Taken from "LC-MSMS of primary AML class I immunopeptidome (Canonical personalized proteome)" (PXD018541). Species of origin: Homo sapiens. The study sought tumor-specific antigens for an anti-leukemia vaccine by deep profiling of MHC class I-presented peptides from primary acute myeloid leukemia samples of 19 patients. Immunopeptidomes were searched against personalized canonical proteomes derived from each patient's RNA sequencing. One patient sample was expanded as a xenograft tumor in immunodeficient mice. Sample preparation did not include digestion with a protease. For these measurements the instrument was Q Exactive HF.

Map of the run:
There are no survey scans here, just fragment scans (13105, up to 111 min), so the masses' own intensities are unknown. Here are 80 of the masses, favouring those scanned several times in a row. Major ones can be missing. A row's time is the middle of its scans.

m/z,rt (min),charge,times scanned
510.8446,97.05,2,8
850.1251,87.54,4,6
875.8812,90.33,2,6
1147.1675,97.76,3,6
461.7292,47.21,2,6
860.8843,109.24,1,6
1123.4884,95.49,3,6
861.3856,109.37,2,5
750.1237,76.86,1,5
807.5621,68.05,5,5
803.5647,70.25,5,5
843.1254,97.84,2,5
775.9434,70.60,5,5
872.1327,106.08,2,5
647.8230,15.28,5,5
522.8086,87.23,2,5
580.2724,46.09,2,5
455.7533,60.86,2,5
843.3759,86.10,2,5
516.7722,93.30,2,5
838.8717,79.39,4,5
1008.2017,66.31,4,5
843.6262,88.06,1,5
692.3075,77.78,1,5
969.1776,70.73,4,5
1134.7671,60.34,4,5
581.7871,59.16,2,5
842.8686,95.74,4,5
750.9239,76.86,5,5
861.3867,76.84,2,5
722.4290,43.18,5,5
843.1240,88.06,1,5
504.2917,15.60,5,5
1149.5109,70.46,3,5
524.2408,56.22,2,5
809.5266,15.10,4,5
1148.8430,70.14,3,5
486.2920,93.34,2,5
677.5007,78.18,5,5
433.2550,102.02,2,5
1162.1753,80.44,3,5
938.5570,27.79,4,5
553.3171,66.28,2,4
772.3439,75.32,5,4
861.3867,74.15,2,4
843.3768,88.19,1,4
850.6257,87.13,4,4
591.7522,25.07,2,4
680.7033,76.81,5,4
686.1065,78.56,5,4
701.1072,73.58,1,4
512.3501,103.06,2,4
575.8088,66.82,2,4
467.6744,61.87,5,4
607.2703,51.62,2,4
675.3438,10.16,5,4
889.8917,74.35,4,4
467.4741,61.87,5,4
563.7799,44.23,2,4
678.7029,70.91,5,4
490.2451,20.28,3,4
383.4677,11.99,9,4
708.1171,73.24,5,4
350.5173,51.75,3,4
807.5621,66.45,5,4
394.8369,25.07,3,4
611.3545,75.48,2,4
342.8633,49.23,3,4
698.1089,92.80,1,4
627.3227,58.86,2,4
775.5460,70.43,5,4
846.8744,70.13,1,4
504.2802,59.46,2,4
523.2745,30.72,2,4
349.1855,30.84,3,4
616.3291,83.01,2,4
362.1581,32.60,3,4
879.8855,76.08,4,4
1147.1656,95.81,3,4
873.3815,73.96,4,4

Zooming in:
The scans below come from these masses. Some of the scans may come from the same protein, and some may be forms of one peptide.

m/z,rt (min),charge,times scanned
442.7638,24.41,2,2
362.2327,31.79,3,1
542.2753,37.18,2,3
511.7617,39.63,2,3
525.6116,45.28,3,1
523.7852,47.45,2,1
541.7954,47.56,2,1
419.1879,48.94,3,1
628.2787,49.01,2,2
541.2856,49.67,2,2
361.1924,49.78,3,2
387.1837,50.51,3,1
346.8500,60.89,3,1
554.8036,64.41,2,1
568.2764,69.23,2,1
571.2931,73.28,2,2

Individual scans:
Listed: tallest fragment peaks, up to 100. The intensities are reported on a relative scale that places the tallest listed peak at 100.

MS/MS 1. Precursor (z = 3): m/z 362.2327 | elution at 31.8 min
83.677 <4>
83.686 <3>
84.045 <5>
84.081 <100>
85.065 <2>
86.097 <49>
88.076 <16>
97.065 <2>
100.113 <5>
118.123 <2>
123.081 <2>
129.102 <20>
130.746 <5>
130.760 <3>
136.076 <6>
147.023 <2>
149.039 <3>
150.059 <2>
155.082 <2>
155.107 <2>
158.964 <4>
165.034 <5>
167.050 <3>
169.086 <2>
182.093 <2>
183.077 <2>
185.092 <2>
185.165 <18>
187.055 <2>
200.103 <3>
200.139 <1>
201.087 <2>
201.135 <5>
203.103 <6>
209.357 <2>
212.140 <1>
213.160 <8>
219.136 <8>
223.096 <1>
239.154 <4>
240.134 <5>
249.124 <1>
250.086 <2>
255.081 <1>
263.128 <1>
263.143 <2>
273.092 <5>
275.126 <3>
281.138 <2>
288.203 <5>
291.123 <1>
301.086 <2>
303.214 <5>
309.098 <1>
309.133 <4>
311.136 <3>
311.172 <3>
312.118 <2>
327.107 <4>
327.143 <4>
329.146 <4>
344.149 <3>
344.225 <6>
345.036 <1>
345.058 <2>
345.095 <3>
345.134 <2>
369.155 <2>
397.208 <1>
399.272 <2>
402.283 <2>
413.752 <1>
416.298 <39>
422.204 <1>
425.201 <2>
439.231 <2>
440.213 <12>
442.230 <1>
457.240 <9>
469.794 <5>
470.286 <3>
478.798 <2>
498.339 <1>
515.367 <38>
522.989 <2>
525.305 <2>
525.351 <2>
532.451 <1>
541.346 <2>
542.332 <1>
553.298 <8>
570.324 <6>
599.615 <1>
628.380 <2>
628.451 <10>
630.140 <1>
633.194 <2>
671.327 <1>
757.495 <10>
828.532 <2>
First choice: KQAEIVKRL (confidence 0.99)
What each peak is: [(84.045, "immonium E-H2O"), (84.081, "immonium K-NH3"), (86.097, "immonium L/I"), (200.139, "y3-NH3(2+)"), (240.134, "b2-NH3"), (288.203, "y2"), (311.136, "int QAE-H2O"), (311.172, "b3-NH3"), (329.146, "int QAE"), (399.272, "y3-NH3"), (416.298, "y3"), (439.231, "b4-H2O"), (440.213, "b4-NH3"), (442.230, "int QAEI"), (457.240, "b4"), (469.794, "y8-H2O(2+)"), (470.286, "y8-NH3(2+)"), (478.798, "y8(2+)"), (498.339, "y4-NH3"), (515.367, "y4"), (542.332, "a5"), (553.298, "b5-NH3"), (570.324, "b5"), (628.451, "y5"), (757.495, "y6"), (828.532, "y7")]

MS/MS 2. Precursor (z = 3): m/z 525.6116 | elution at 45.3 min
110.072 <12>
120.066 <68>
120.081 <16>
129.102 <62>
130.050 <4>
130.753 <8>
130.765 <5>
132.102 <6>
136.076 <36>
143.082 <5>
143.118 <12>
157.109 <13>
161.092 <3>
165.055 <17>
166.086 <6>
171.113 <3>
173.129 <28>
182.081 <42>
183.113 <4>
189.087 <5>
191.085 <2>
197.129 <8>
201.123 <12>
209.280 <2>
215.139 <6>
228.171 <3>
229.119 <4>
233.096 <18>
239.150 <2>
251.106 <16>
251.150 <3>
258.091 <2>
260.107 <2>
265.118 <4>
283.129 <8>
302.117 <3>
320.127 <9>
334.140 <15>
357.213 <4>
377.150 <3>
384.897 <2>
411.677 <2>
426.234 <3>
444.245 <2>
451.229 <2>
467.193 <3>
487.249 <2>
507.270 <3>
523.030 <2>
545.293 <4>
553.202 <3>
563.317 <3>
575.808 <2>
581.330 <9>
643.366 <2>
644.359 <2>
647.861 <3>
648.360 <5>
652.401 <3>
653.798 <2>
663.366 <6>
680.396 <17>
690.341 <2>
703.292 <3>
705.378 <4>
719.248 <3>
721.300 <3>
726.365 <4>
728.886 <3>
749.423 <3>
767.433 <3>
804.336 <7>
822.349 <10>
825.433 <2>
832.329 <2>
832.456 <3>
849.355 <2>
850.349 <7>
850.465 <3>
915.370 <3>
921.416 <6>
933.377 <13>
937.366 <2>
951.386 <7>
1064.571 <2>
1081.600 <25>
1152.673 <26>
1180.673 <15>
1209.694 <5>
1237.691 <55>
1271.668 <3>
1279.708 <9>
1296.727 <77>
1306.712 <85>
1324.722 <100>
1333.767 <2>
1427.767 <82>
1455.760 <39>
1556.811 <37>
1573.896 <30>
First choice: RHLYLRGGAGVGSMT (confidence 0.85)
What each peak is: [(110.072, "immonium H"), (120.066, "y1"), (136.076, "immonium Y"), (233.096, "y2-H2O"), (251.106, "y2"), (320.127, "y3-H2O"), (377.150, "y4-H2O"), (1064.571, "b10-NH3"), (1081.600, "b10"), (1152.673, "a11"), (1180.673, "b11"), (1209.694, "a12"), (1237.691, "b12"), (1296.727, "a13"), (1306.712, "b13-H2O"), (1324.722, "b13"), (1427.767, "a14"), (1455.760, "b14")]

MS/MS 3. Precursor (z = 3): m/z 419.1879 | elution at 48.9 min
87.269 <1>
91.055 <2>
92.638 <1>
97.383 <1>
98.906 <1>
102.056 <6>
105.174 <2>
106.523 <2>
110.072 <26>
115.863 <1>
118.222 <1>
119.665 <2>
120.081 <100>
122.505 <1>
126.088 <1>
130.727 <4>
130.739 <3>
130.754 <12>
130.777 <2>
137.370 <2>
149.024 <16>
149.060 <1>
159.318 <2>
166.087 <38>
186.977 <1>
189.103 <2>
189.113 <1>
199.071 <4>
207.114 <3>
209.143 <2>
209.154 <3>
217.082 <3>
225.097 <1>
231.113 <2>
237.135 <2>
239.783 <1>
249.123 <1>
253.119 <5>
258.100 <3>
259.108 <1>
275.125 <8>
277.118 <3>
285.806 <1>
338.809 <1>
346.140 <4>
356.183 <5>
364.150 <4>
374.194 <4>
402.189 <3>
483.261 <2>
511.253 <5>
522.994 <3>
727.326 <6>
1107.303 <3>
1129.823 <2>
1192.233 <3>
First choice: HHVHSEFESF (confidence 0.99)
What each peak is: [(102.056, "immonium E"), (110.072, "immonium H"), (120.081, "immonium F"), (166.087, "y1"), (199.071, "int SE-H2O"), (217.082, "int SE"), (225.097, "int HS"), (237.135, "int HV"), (249.123, "int EF-CO"), (253.119, "y2"), (259.108, "int EF-H2O"), (275.125, "b2"), (277.118, "int EF"), (356.183, "b3-H2O"), (364.150, "y3-H2O"), (374.194, "b3"), (483.261, "a4"), (511.253, "b4"), (727.326, "b6")]

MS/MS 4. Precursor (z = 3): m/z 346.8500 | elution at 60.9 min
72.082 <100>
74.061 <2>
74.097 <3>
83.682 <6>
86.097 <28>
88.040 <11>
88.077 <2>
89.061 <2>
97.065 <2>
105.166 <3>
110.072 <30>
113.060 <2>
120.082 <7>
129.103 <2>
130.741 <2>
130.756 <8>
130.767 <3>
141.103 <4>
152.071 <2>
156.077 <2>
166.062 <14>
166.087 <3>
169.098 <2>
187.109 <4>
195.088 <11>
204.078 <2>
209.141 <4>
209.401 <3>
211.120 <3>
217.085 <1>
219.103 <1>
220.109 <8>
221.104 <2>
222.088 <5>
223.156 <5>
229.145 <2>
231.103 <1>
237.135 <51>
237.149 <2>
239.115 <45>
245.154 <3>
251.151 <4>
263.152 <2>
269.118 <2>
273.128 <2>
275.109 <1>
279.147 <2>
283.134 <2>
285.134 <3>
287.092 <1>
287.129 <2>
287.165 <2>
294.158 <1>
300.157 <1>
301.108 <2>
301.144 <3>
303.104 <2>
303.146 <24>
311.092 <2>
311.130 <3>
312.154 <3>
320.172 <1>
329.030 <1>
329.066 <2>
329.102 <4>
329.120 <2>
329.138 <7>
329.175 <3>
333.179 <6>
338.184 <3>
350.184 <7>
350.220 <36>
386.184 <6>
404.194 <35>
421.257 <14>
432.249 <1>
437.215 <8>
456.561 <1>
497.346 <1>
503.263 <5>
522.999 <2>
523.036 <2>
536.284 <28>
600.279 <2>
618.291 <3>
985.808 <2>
First choice: VHIADVTHF (confidence 0.99)
What each peak is: [(72.082, "immonium V"), (74.061, "immonium T"), (86.097, "immonium L/I"), (88.040, "immonium D"), (110.072, "immonium H"), (120.082, "immonium F"), (166.087, "y1"), (209.141, "a2"), (211.120, "int TH-CO"), (221.104, "int TH-H2O"), (223.156, "int HI-CO"), (237.135, "b2"), (239.115, "int TH"), (251.151, "int HI"), (285.134, "y2-H2O"), (300.157, "int IAD"), (303.146, "y2"), (320.172, "int VTH-H2O"), (338.184, "int VTH"), (350.220, "b3"), (386.184, "y3-H2O"), (404.194, "y3"), (421.257, "b4"), (437.215, "int HIAD"), (503.263, "y4"), (536.284, "b5"), (600.279, "y5-H2O"), (618.291, "y5")]

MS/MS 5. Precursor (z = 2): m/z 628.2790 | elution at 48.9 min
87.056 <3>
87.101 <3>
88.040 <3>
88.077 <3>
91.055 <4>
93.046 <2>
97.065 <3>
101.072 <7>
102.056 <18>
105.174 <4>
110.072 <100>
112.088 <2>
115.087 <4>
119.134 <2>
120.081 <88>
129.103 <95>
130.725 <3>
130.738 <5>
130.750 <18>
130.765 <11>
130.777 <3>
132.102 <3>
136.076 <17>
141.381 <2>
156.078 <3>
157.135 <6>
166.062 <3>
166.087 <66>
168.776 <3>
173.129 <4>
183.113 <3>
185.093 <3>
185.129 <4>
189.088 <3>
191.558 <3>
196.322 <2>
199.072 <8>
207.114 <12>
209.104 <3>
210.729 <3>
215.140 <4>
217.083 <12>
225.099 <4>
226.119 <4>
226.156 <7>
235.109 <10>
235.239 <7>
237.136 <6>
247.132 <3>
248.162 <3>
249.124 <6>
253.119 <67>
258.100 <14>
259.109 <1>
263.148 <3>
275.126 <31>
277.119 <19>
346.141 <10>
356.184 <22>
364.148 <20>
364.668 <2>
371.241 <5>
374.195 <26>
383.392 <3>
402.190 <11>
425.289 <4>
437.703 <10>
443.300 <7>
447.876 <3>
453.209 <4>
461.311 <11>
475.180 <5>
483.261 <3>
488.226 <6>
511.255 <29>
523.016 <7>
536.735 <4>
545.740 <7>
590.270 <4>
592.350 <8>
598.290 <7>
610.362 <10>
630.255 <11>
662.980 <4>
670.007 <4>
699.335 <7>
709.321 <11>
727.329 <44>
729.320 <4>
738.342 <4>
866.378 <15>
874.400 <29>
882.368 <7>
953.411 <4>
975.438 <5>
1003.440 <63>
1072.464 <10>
The same neutral mass as scan 3, at another charge and at about the same time. Recurring here: that scan's b2, b3, b4, b6, y1 and y2.
First choice: HHVHSEFESF (confidence 0.99)
What each peak is: [(102.056, "immonium E"), (110.072, "immonium H"), (120.081, "immonium F"), (166.087, "y1"), (189.088, "int SE-CO"), (199.072, "int SE-H2O"), (217.083, "int SE"), (225.099, "int HS"), (235.109, "y2-H2O"), (237.136, "int HV"), (247.132, "a2"), (249.124, "int EF-CO"), (253.119, "y2"), (259.109, "int EF-H2O"), (275.126, "b2"), (277.119, "int EF"), (356.184, "b3-H2O"), (364.148, "y3-H2O"), (374.195, "b3"), (437.703, "b7(2+)"), (453.209, "int VHSE"), (483.261, "a4"), (511.255, "b4"), (536.735, "b9-H2O(2+)"), (545.740, "b9(2+)"), (598.290, "b5"), (699.335, "a6"), (709.321, "b6-H2O"), (727.329, "b6"), (874.400, "b7"), (882.368, "y7"), (1003.440, "b8"), (1072.464, "b9-H2O")]

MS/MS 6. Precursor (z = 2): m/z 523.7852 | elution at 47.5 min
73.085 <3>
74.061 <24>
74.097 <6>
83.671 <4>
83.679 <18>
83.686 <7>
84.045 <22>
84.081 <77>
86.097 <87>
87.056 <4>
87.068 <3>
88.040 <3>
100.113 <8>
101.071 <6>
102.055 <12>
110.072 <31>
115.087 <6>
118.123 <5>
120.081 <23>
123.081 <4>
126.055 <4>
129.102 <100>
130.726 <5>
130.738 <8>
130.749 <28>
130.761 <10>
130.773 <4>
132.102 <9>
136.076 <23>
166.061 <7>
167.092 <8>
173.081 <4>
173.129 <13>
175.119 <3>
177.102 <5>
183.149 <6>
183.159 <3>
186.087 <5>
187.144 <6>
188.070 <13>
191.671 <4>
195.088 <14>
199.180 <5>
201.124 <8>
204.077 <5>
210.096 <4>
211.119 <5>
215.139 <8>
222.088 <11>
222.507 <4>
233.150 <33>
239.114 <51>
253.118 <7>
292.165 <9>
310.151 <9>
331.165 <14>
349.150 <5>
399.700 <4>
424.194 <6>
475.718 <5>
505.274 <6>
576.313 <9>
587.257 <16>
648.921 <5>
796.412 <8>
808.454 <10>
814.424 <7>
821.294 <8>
First choice: THANYKVTL (confidence 0.99)
What each peak is: [(74.061, "a1"), (84.081, "immonium K-NH3"), (86.097, "immonium L/I"), (87.056, "immonium N"), (110.072, "immonium H"), (132.102, "y1"), (136.076, "immonium Y"), (211.119, "a2"), (215.139, "y2-H2O"), (233.150, "y2"), (239.114, "b2"), (310.151, "b3"), (349.150, "int ANY"), (424.194, "b4"), (505.274, "int NYKV"), (587.257, "b5"), (796.412, "b7-H2O"), (808.454, "y7"), (814.424, "b7")]

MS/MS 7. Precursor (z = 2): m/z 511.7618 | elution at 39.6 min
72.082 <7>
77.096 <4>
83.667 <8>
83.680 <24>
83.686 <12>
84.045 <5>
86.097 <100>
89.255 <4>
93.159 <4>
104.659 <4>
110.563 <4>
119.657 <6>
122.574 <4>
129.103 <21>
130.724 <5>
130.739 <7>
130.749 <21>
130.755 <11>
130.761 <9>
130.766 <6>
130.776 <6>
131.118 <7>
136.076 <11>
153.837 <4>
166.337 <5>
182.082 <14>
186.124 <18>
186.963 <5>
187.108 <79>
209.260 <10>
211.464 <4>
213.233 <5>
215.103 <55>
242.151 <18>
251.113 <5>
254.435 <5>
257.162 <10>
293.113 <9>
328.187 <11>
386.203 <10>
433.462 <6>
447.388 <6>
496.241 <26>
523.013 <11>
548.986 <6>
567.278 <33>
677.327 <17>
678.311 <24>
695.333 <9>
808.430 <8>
First choice: DVIQAGKEY (confidence 0.99)
What each peak is: [(72.082, "immonium V"), (84.045, "immonium E-H2O"), (86.097, "immonium L/I"), (136.076, "immonium Y"), (182.082, "y1"), (186.124, "int GK"), (187.108, "a2"), (215.103, "b2"), (242.151, "int IQ"), (257.162, "int AGK"), (293.113, "y2-H2O"), (328.187, "b3"), (386.203, "int AGKE"), (496.241, "y4"), (567.278, "y5"), (677.327, "y6-H2O"), (678.311, "y6-NH3"), (695.333, "y6"), (808.430, "y7")]

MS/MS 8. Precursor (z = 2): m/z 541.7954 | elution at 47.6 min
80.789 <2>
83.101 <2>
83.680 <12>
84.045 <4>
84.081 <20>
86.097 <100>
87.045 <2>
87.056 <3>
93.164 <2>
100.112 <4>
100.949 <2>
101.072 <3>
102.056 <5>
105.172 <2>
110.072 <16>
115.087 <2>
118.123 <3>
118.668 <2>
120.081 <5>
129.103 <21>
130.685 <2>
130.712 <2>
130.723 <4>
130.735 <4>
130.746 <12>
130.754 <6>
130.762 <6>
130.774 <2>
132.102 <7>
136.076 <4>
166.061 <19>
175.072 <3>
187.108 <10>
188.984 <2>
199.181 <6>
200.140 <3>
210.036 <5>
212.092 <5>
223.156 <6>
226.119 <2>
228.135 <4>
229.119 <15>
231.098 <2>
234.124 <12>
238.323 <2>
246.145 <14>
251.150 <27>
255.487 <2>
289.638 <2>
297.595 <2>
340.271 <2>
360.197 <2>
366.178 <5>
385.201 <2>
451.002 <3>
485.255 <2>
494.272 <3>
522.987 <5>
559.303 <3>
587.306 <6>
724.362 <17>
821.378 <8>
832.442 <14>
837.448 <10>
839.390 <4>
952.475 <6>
First choice: IHDKTEINL (confidence 0.99)
What each peak is: [(84.045, "immonium E-H2O"), (84.081, "immonium K-NH3"), (86.097, "immonium L/I"), (87.056, "immonium N"), (102.056, "immonium E"), (110.072, "immonium H"), (132.102, "y1"), (223.156, "a2"), (228.135, "y2-H2O"), (229.119, "y2-NH3"), (231.098, "int TE"), (246.145, "y2"), (251.150, "b2"), (366.178, "b3"), (485.255, "y8(2+)"), (494.272, "b4"), (724.362, "b6"), (832.442, "y7"), (837.448, "b7"), (952.475, "y8-NH3")]

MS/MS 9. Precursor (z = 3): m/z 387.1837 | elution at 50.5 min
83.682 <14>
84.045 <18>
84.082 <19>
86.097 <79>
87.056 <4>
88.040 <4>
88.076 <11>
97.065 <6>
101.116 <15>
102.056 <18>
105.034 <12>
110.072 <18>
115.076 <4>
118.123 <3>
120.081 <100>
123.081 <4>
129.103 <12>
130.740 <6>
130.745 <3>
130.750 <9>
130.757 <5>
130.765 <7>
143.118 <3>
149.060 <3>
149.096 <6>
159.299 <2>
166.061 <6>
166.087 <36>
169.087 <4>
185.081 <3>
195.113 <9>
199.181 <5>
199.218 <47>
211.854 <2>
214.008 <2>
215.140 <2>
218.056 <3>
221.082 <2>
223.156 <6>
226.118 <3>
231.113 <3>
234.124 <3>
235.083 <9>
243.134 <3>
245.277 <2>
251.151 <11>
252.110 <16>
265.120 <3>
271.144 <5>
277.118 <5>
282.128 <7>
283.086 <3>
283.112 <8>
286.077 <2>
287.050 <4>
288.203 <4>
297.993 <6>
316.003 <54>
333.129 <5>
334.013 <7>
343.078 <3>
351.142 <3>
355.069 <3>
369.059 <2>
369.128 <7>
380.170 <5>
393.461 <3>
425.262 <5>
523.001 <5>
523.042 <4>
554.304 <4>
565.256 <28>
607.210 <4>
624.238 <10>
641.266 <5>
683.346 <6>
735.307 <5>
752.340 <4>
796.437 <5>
First choice: NHQEDKIEF (confidence 0.98)
What each peak is: [(84.045, "immonium E-H2O"), (84.082, "immonium K-NH3"), (86.097, "immonium L/I"), (87.056, "a1"), (88.040, "immonium D"), (102.056, "immonium E"), (110.072, "immonium H"), (120.081, "immonium F"), (166.087, "y1"), (235.083, "b2-NH3"), (252.110, "b2"), (277.118, "y2-H2O"), (380.170, "b3"), (607.210, "b5-NH3"), (624.238, "b5"), (735.307, "b6-NH3"), (752.340, "b6")]

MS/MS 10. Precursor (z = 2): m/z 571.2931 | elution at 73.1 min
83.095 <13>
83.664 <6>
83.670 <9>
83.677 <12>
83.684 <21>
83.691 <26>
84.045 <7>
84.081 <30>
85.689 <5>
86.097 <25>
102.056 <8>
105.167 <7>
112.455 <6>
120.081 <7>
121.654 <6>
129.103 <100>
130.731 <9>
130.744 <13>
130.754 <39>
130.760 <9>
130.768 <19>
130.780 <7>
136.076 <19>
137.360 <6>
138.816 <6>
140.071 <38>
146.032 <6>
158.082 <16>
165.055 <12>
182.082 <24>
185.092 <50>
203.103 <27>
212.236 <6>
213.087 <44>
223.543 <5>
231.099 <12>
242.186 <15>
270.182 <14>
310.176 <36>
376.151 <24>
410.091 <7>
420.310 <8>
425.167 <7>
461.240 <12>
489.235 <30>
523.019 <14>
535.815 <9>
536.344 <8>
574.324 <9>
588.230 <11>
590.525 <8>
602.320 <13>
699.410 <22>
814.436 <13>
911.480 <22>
First choice: ETPDYLLKY (confidence 0.99)
What each peak is: [(84.045, "immonium E-H2O"), (84.081, "immonium K-NH3"), (86.097, "immonium L/I"), (102.056, "a1"), (136.076, "immonium Y"), (182.082, "y1"), (203.103, "a2"), (213.087, "b2-H2O"), (231.099, "b2"), (310.176, "y2"), (376.151, "int PDY"), (425.167, "b4-H2O"), (489.235, "int PDYL"), (536.344, "y4"), (588.230, "b5-H2O"), (602.320, "int PDYLL"), (699.410, "y5"), (814.436, "y6"), (911.480, "y7")]

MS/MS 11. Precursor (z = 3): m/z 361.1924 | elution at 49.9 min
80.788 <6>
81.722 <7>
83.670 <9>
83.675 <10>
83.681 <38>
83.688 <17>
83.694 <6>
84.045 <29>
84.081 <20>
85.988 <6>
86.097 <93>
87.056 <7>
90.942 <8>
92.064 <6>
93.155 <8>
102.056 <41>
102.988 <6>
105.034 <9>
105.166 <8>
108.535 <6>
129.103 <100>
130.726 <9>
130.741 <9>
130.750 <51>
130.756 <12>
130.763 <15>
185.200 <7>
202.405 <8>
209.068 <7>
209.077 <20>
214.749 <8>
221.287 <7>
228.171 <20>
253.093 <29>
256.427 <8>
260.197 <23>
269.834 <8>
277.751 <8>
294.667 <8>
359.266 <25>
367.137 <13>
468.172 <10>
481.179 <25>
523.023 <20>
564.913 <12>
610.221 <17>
First choice: DHNNEIVKI (confidence 0.99)
What each peak is: [(84.045, "immonium E-H2O"), (84.081, "immonium K-NH3"), (86.097, "immonium L/I"), (87.056, "immonium N"), (102.056, "immonium E"), (253.093, "b2"), (260.197, "y2"), (359.266, "y3"), (367.137, "b3"), (481.179, "b4"), (610.221, "b5")]

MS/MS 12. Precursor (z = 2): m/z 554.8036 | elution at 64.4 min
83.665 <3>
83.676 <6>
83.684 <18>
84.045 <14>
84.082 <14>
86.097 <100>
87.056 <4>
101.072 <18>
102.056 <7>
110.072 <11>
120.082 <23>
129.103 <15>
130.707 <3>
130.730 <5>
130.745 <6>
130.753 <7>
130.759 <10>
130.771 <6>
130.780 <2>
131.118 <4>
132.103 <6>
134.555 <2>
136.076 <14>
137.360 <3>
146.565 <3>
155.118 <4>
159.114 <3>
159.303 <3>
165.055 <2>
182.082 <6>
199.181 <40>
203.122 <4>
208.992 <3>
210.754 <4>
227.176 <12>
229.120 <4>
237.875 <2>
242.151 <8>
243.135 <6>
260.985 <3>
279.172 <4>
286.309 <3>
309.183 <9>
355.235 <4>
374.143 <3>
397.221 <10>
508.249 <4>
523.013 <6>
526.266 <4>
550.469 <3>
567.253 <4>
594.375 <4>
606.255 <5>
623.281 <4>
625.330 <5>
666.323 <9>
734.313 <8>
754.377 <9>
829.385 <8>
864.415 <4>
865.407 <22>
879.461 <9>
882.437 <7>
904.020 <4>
First choice: LLQEVEHQL (confidence 0.99)
What each peak is: [(84.045, "immonium E-H2O"), (86.097, "immonium L/I"), (101.072, "immonium Q"), (102.056, "immonium E"), (110.072, "immonium H"), (132.103, "y1"), (199.181, "a2"), (227.176, "b2"), (229.120, "int EV"), (242.151, "y2-H2O"), (243.135, "y2-NH3"), (355.235, "b3"), (397.221, "y3"), (508.249, "y4-H2O"), (526.266, "y4"), (625.330, "y5"), (754.377, "y6"), (864.415, "y7-H2O"), (865.407, "y7-NH3"), (882.437, "y7")]

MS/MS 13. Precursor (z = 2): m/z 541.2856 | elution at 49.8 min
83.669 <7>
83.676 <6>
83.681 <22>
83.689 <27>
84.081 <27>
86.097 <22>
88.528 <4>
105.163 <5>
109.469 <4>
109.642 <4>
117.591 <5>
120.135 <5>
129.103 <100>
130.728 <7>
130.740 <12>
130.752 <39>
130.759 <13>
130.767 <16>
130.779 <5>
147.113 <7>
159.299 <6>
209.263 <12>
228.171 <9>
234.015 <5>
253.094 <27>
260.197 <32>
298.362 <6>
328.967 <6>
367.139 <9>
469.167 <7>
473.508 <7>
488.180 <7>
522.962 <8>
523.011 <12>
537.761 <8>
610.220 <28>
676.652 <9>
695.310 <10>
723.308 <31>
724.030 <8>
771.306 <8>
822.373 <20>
Same neutral mass as scan 11, at another charge and at about the same time. The peaks in common include scan 11's b2, b3, b5 and y2.
First choice: DHNNEIVKI (confidence 0.99)
What each peak is: [(84.081, "immonium K-NH3"), (86.097, "immonium L/I"), (253.094, "b2"), (260.197, "y2"), (367.139, "b3"), (610.220, "b5"), (695.310, "a6"), (723.308, "b6"), (822.373, "b7")]

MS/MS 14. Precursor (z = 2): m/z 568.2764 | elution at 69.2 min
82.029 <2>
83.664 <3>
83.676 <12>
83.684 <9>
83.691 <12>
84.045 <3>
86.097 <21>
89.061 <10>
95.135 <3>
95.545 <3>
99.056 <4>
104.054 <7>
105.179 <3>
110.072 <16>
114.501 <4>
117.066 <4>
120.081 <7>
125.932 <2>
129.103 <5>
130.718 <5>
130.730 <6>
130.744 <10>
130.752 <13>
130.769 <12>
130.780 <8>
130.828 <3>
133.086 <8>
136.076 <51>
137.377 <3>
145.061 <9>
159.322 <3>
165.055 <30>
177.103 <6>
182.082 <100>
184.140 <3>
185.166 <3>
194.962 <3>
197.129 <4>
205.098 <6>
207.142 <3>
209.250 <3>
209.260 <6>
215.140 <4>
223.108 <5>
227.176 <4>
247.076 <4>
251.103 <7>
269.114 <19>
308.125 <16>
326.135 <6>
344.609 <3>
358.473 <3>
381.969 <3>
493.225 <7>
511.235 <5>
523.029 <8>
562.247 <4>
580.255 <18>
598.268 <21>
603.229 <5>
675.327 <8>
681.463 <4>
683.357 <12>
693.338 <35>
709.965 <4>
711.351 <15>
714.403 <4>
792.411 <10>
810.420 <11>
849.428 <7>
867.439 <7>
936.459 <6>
First choice: ELMHSIVGSY (confidence 0.99)
What each peak is: [(84.045, "immonium E-H2O"), (86.097, "immonium L/I"), (104.054, "immonium M"), (110.072, "immonium H"), (117.066, "int GS-CO"), (136.076, "immonium Y"), (145.061, "int GS"), (182.082, "y1"), (215.140, "a2"), (251.103, "y2-H2O"), (269.114, "y2"), (308.125, "y3-H2O"), (326.135, "y3"), (493.225, "b4-H2O"), (511.235, "b4"), (580.255, "b5-H2O"), (598.268, "b5"), (683.357, "a6"), (693.338, "b6-H2O"), (711.351, "b6"), (792.411, "b7-H2O"), (810.420, "b7"), (849.428, "b8-H2O"), (867.439, "b8"), (936.459, "b9-H2O")]

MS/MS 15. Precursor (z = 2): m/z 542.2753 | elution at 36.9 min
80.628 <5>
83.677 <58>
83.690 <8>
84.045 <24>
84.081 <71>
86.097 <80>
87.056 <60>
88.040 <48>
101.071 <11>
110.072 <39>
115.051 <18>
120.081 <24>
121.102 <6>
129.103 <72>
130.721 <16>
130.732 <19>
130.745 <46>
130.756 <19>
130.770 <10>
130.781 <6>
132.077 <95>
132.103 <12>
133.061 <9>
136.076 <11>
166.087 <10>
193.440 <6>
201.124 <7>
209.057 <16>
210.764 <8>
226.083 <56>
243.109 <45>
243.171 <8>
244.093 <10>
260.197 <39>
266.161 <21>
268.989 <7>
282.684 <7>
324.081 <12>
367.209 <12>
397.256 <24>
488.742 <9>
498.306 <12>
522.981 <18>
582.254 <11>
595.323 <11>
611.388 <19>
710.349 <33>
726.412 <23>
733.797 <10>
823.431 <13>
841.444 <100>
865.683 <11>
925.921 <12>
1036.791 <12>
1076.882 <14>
First choice: NQDDLTHKL (confidence 0.99)
What each peak is: [(84.045, "immonium Q-NH3"), (84.081, "immonium K-NH3"), (86.097, "immonium L/I"), (87.056, "a1"), (88.040, "immonium D"), (101.071, "immonium Q"), (110.072, "immonium H"), (132.103, "y1"), (226.083, "b2-NH3"), (243.109, "b2"), (243.171, "y2-NH3"), (260.197, "y2"), (367.209, "int THK"), (397.256, "y3"), (498.306, "y4"), (611.388, "y5"), (726.412, "y6"), (823.431, "y7-H2O"), (841.444, "y7")]

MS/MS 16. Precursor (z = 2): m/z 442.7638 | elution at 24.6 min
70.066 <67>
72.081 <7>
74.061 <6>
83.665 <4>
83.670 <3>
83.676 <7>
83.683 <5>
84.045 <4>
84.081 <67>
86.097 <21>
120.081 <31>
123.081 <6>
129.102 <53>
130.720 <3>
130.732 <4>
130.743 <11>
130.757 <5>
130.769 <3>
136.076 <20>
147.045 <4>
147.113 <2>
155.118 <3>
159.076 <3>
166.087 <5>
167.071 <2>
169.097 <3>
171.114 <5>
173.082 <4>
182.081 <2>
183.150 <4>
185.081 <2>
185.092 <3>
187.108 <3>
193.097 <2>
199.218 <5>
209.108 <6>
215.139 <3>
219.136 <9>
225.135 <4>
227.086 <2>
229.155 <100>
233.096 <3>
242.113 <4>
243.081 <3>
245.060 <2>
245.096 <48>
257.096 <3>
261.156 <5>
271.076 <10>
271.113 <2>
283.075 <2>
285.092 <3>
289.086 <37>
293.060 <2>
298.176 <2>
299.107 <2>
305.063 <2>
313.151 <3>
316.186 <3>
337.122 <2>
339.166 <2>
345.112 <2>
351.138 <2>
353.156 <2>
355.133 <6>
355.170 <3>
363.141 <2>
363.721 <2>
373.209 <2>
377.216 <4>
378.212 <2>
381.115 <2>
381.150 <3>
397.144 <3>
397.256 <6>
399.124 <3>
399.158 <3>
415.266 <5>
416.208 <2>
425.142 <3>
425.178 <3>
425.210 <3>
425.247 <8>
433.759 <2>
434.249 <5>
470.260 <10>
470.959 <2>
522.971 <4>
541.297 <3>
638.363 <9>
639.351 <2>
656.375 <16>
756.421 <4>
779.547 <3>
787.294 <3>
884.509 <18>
First choice: KSKAPGSPL (confidence 0.99)
What each peak is: [(70.066, "immonium P"), (84.081, "immonium K-NH3"), (86.097, "immonium L/I"), (229.155, "y2"), (242.113, "int PGS"), (298.176, "y3-H2O"), (313.151, "int APGS"), (316.186, "y3"), (339.166, "int PGSP"), (373.209, "y4"), (377.216, "b8(2+)"), (397.256, "b4-H2O"), (415.266, "b4"), (433.759, "p-H2O(2+)"), (434.249, "p-NH3(2+)"), (470.260, "y5"), (541.297, "y6"), (638.363, "b7-H2O"), (639.351, "b7-NH3"), (656.375, "b7"), (756.421, "y8")]

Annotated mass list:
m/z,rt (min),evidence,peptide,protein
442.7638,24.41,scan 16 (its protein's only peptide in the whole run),KSKAPGSPL,RCSD1 (rests on one peptide)
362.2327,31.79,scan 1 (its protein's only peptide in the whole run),KQAEIVKRL,TLE4 (or a close relative) (rests on one peptide)
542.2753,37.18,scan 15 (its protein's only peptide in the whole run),NQDDLTHKL,POLR2A (rests on one peptide)
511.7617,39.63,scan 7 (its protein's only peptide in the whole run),DVIQAGKEY,DNAJC8 (rests on one peptide)
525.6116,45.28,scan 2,RHLYLRGGAGVGSMT,RPS19
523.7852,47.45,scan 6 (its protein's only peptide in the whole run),THANYKVTL,HTT (rests on one peptide)
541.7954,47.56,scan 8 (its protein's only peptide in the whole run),IHDKTEINL,CWC22 (rests on one peptide)
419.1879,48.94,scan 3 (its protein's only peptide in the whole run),HHVHSEFESF,SPI1 (rests on one peptide)
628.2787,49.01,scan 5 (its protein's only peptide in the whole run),HHVHSEFESF,SPI1 (rests on one peptide)
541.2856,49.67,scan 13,DHNNEIVKI,IQGAP2
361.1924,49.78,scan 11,DHNNEIVKI,IQGAP2
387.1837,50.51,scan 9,NHQEDKIEF,PTPRC
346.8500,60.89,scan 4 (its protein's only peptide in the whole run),VHIADVTHF,DIS3L (rests on one peptide)
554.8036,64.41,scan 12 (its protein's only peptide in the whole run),LLQEVEHQL,TRIM37 (rests on one peptide)
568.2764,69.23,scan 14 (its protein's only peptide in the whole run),ELMHSIVGSY,CEP57L1 (rests on one peptide)
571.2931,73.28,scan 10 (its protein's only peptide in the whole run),ETPDYLLKY,ELL (rests on one peptide)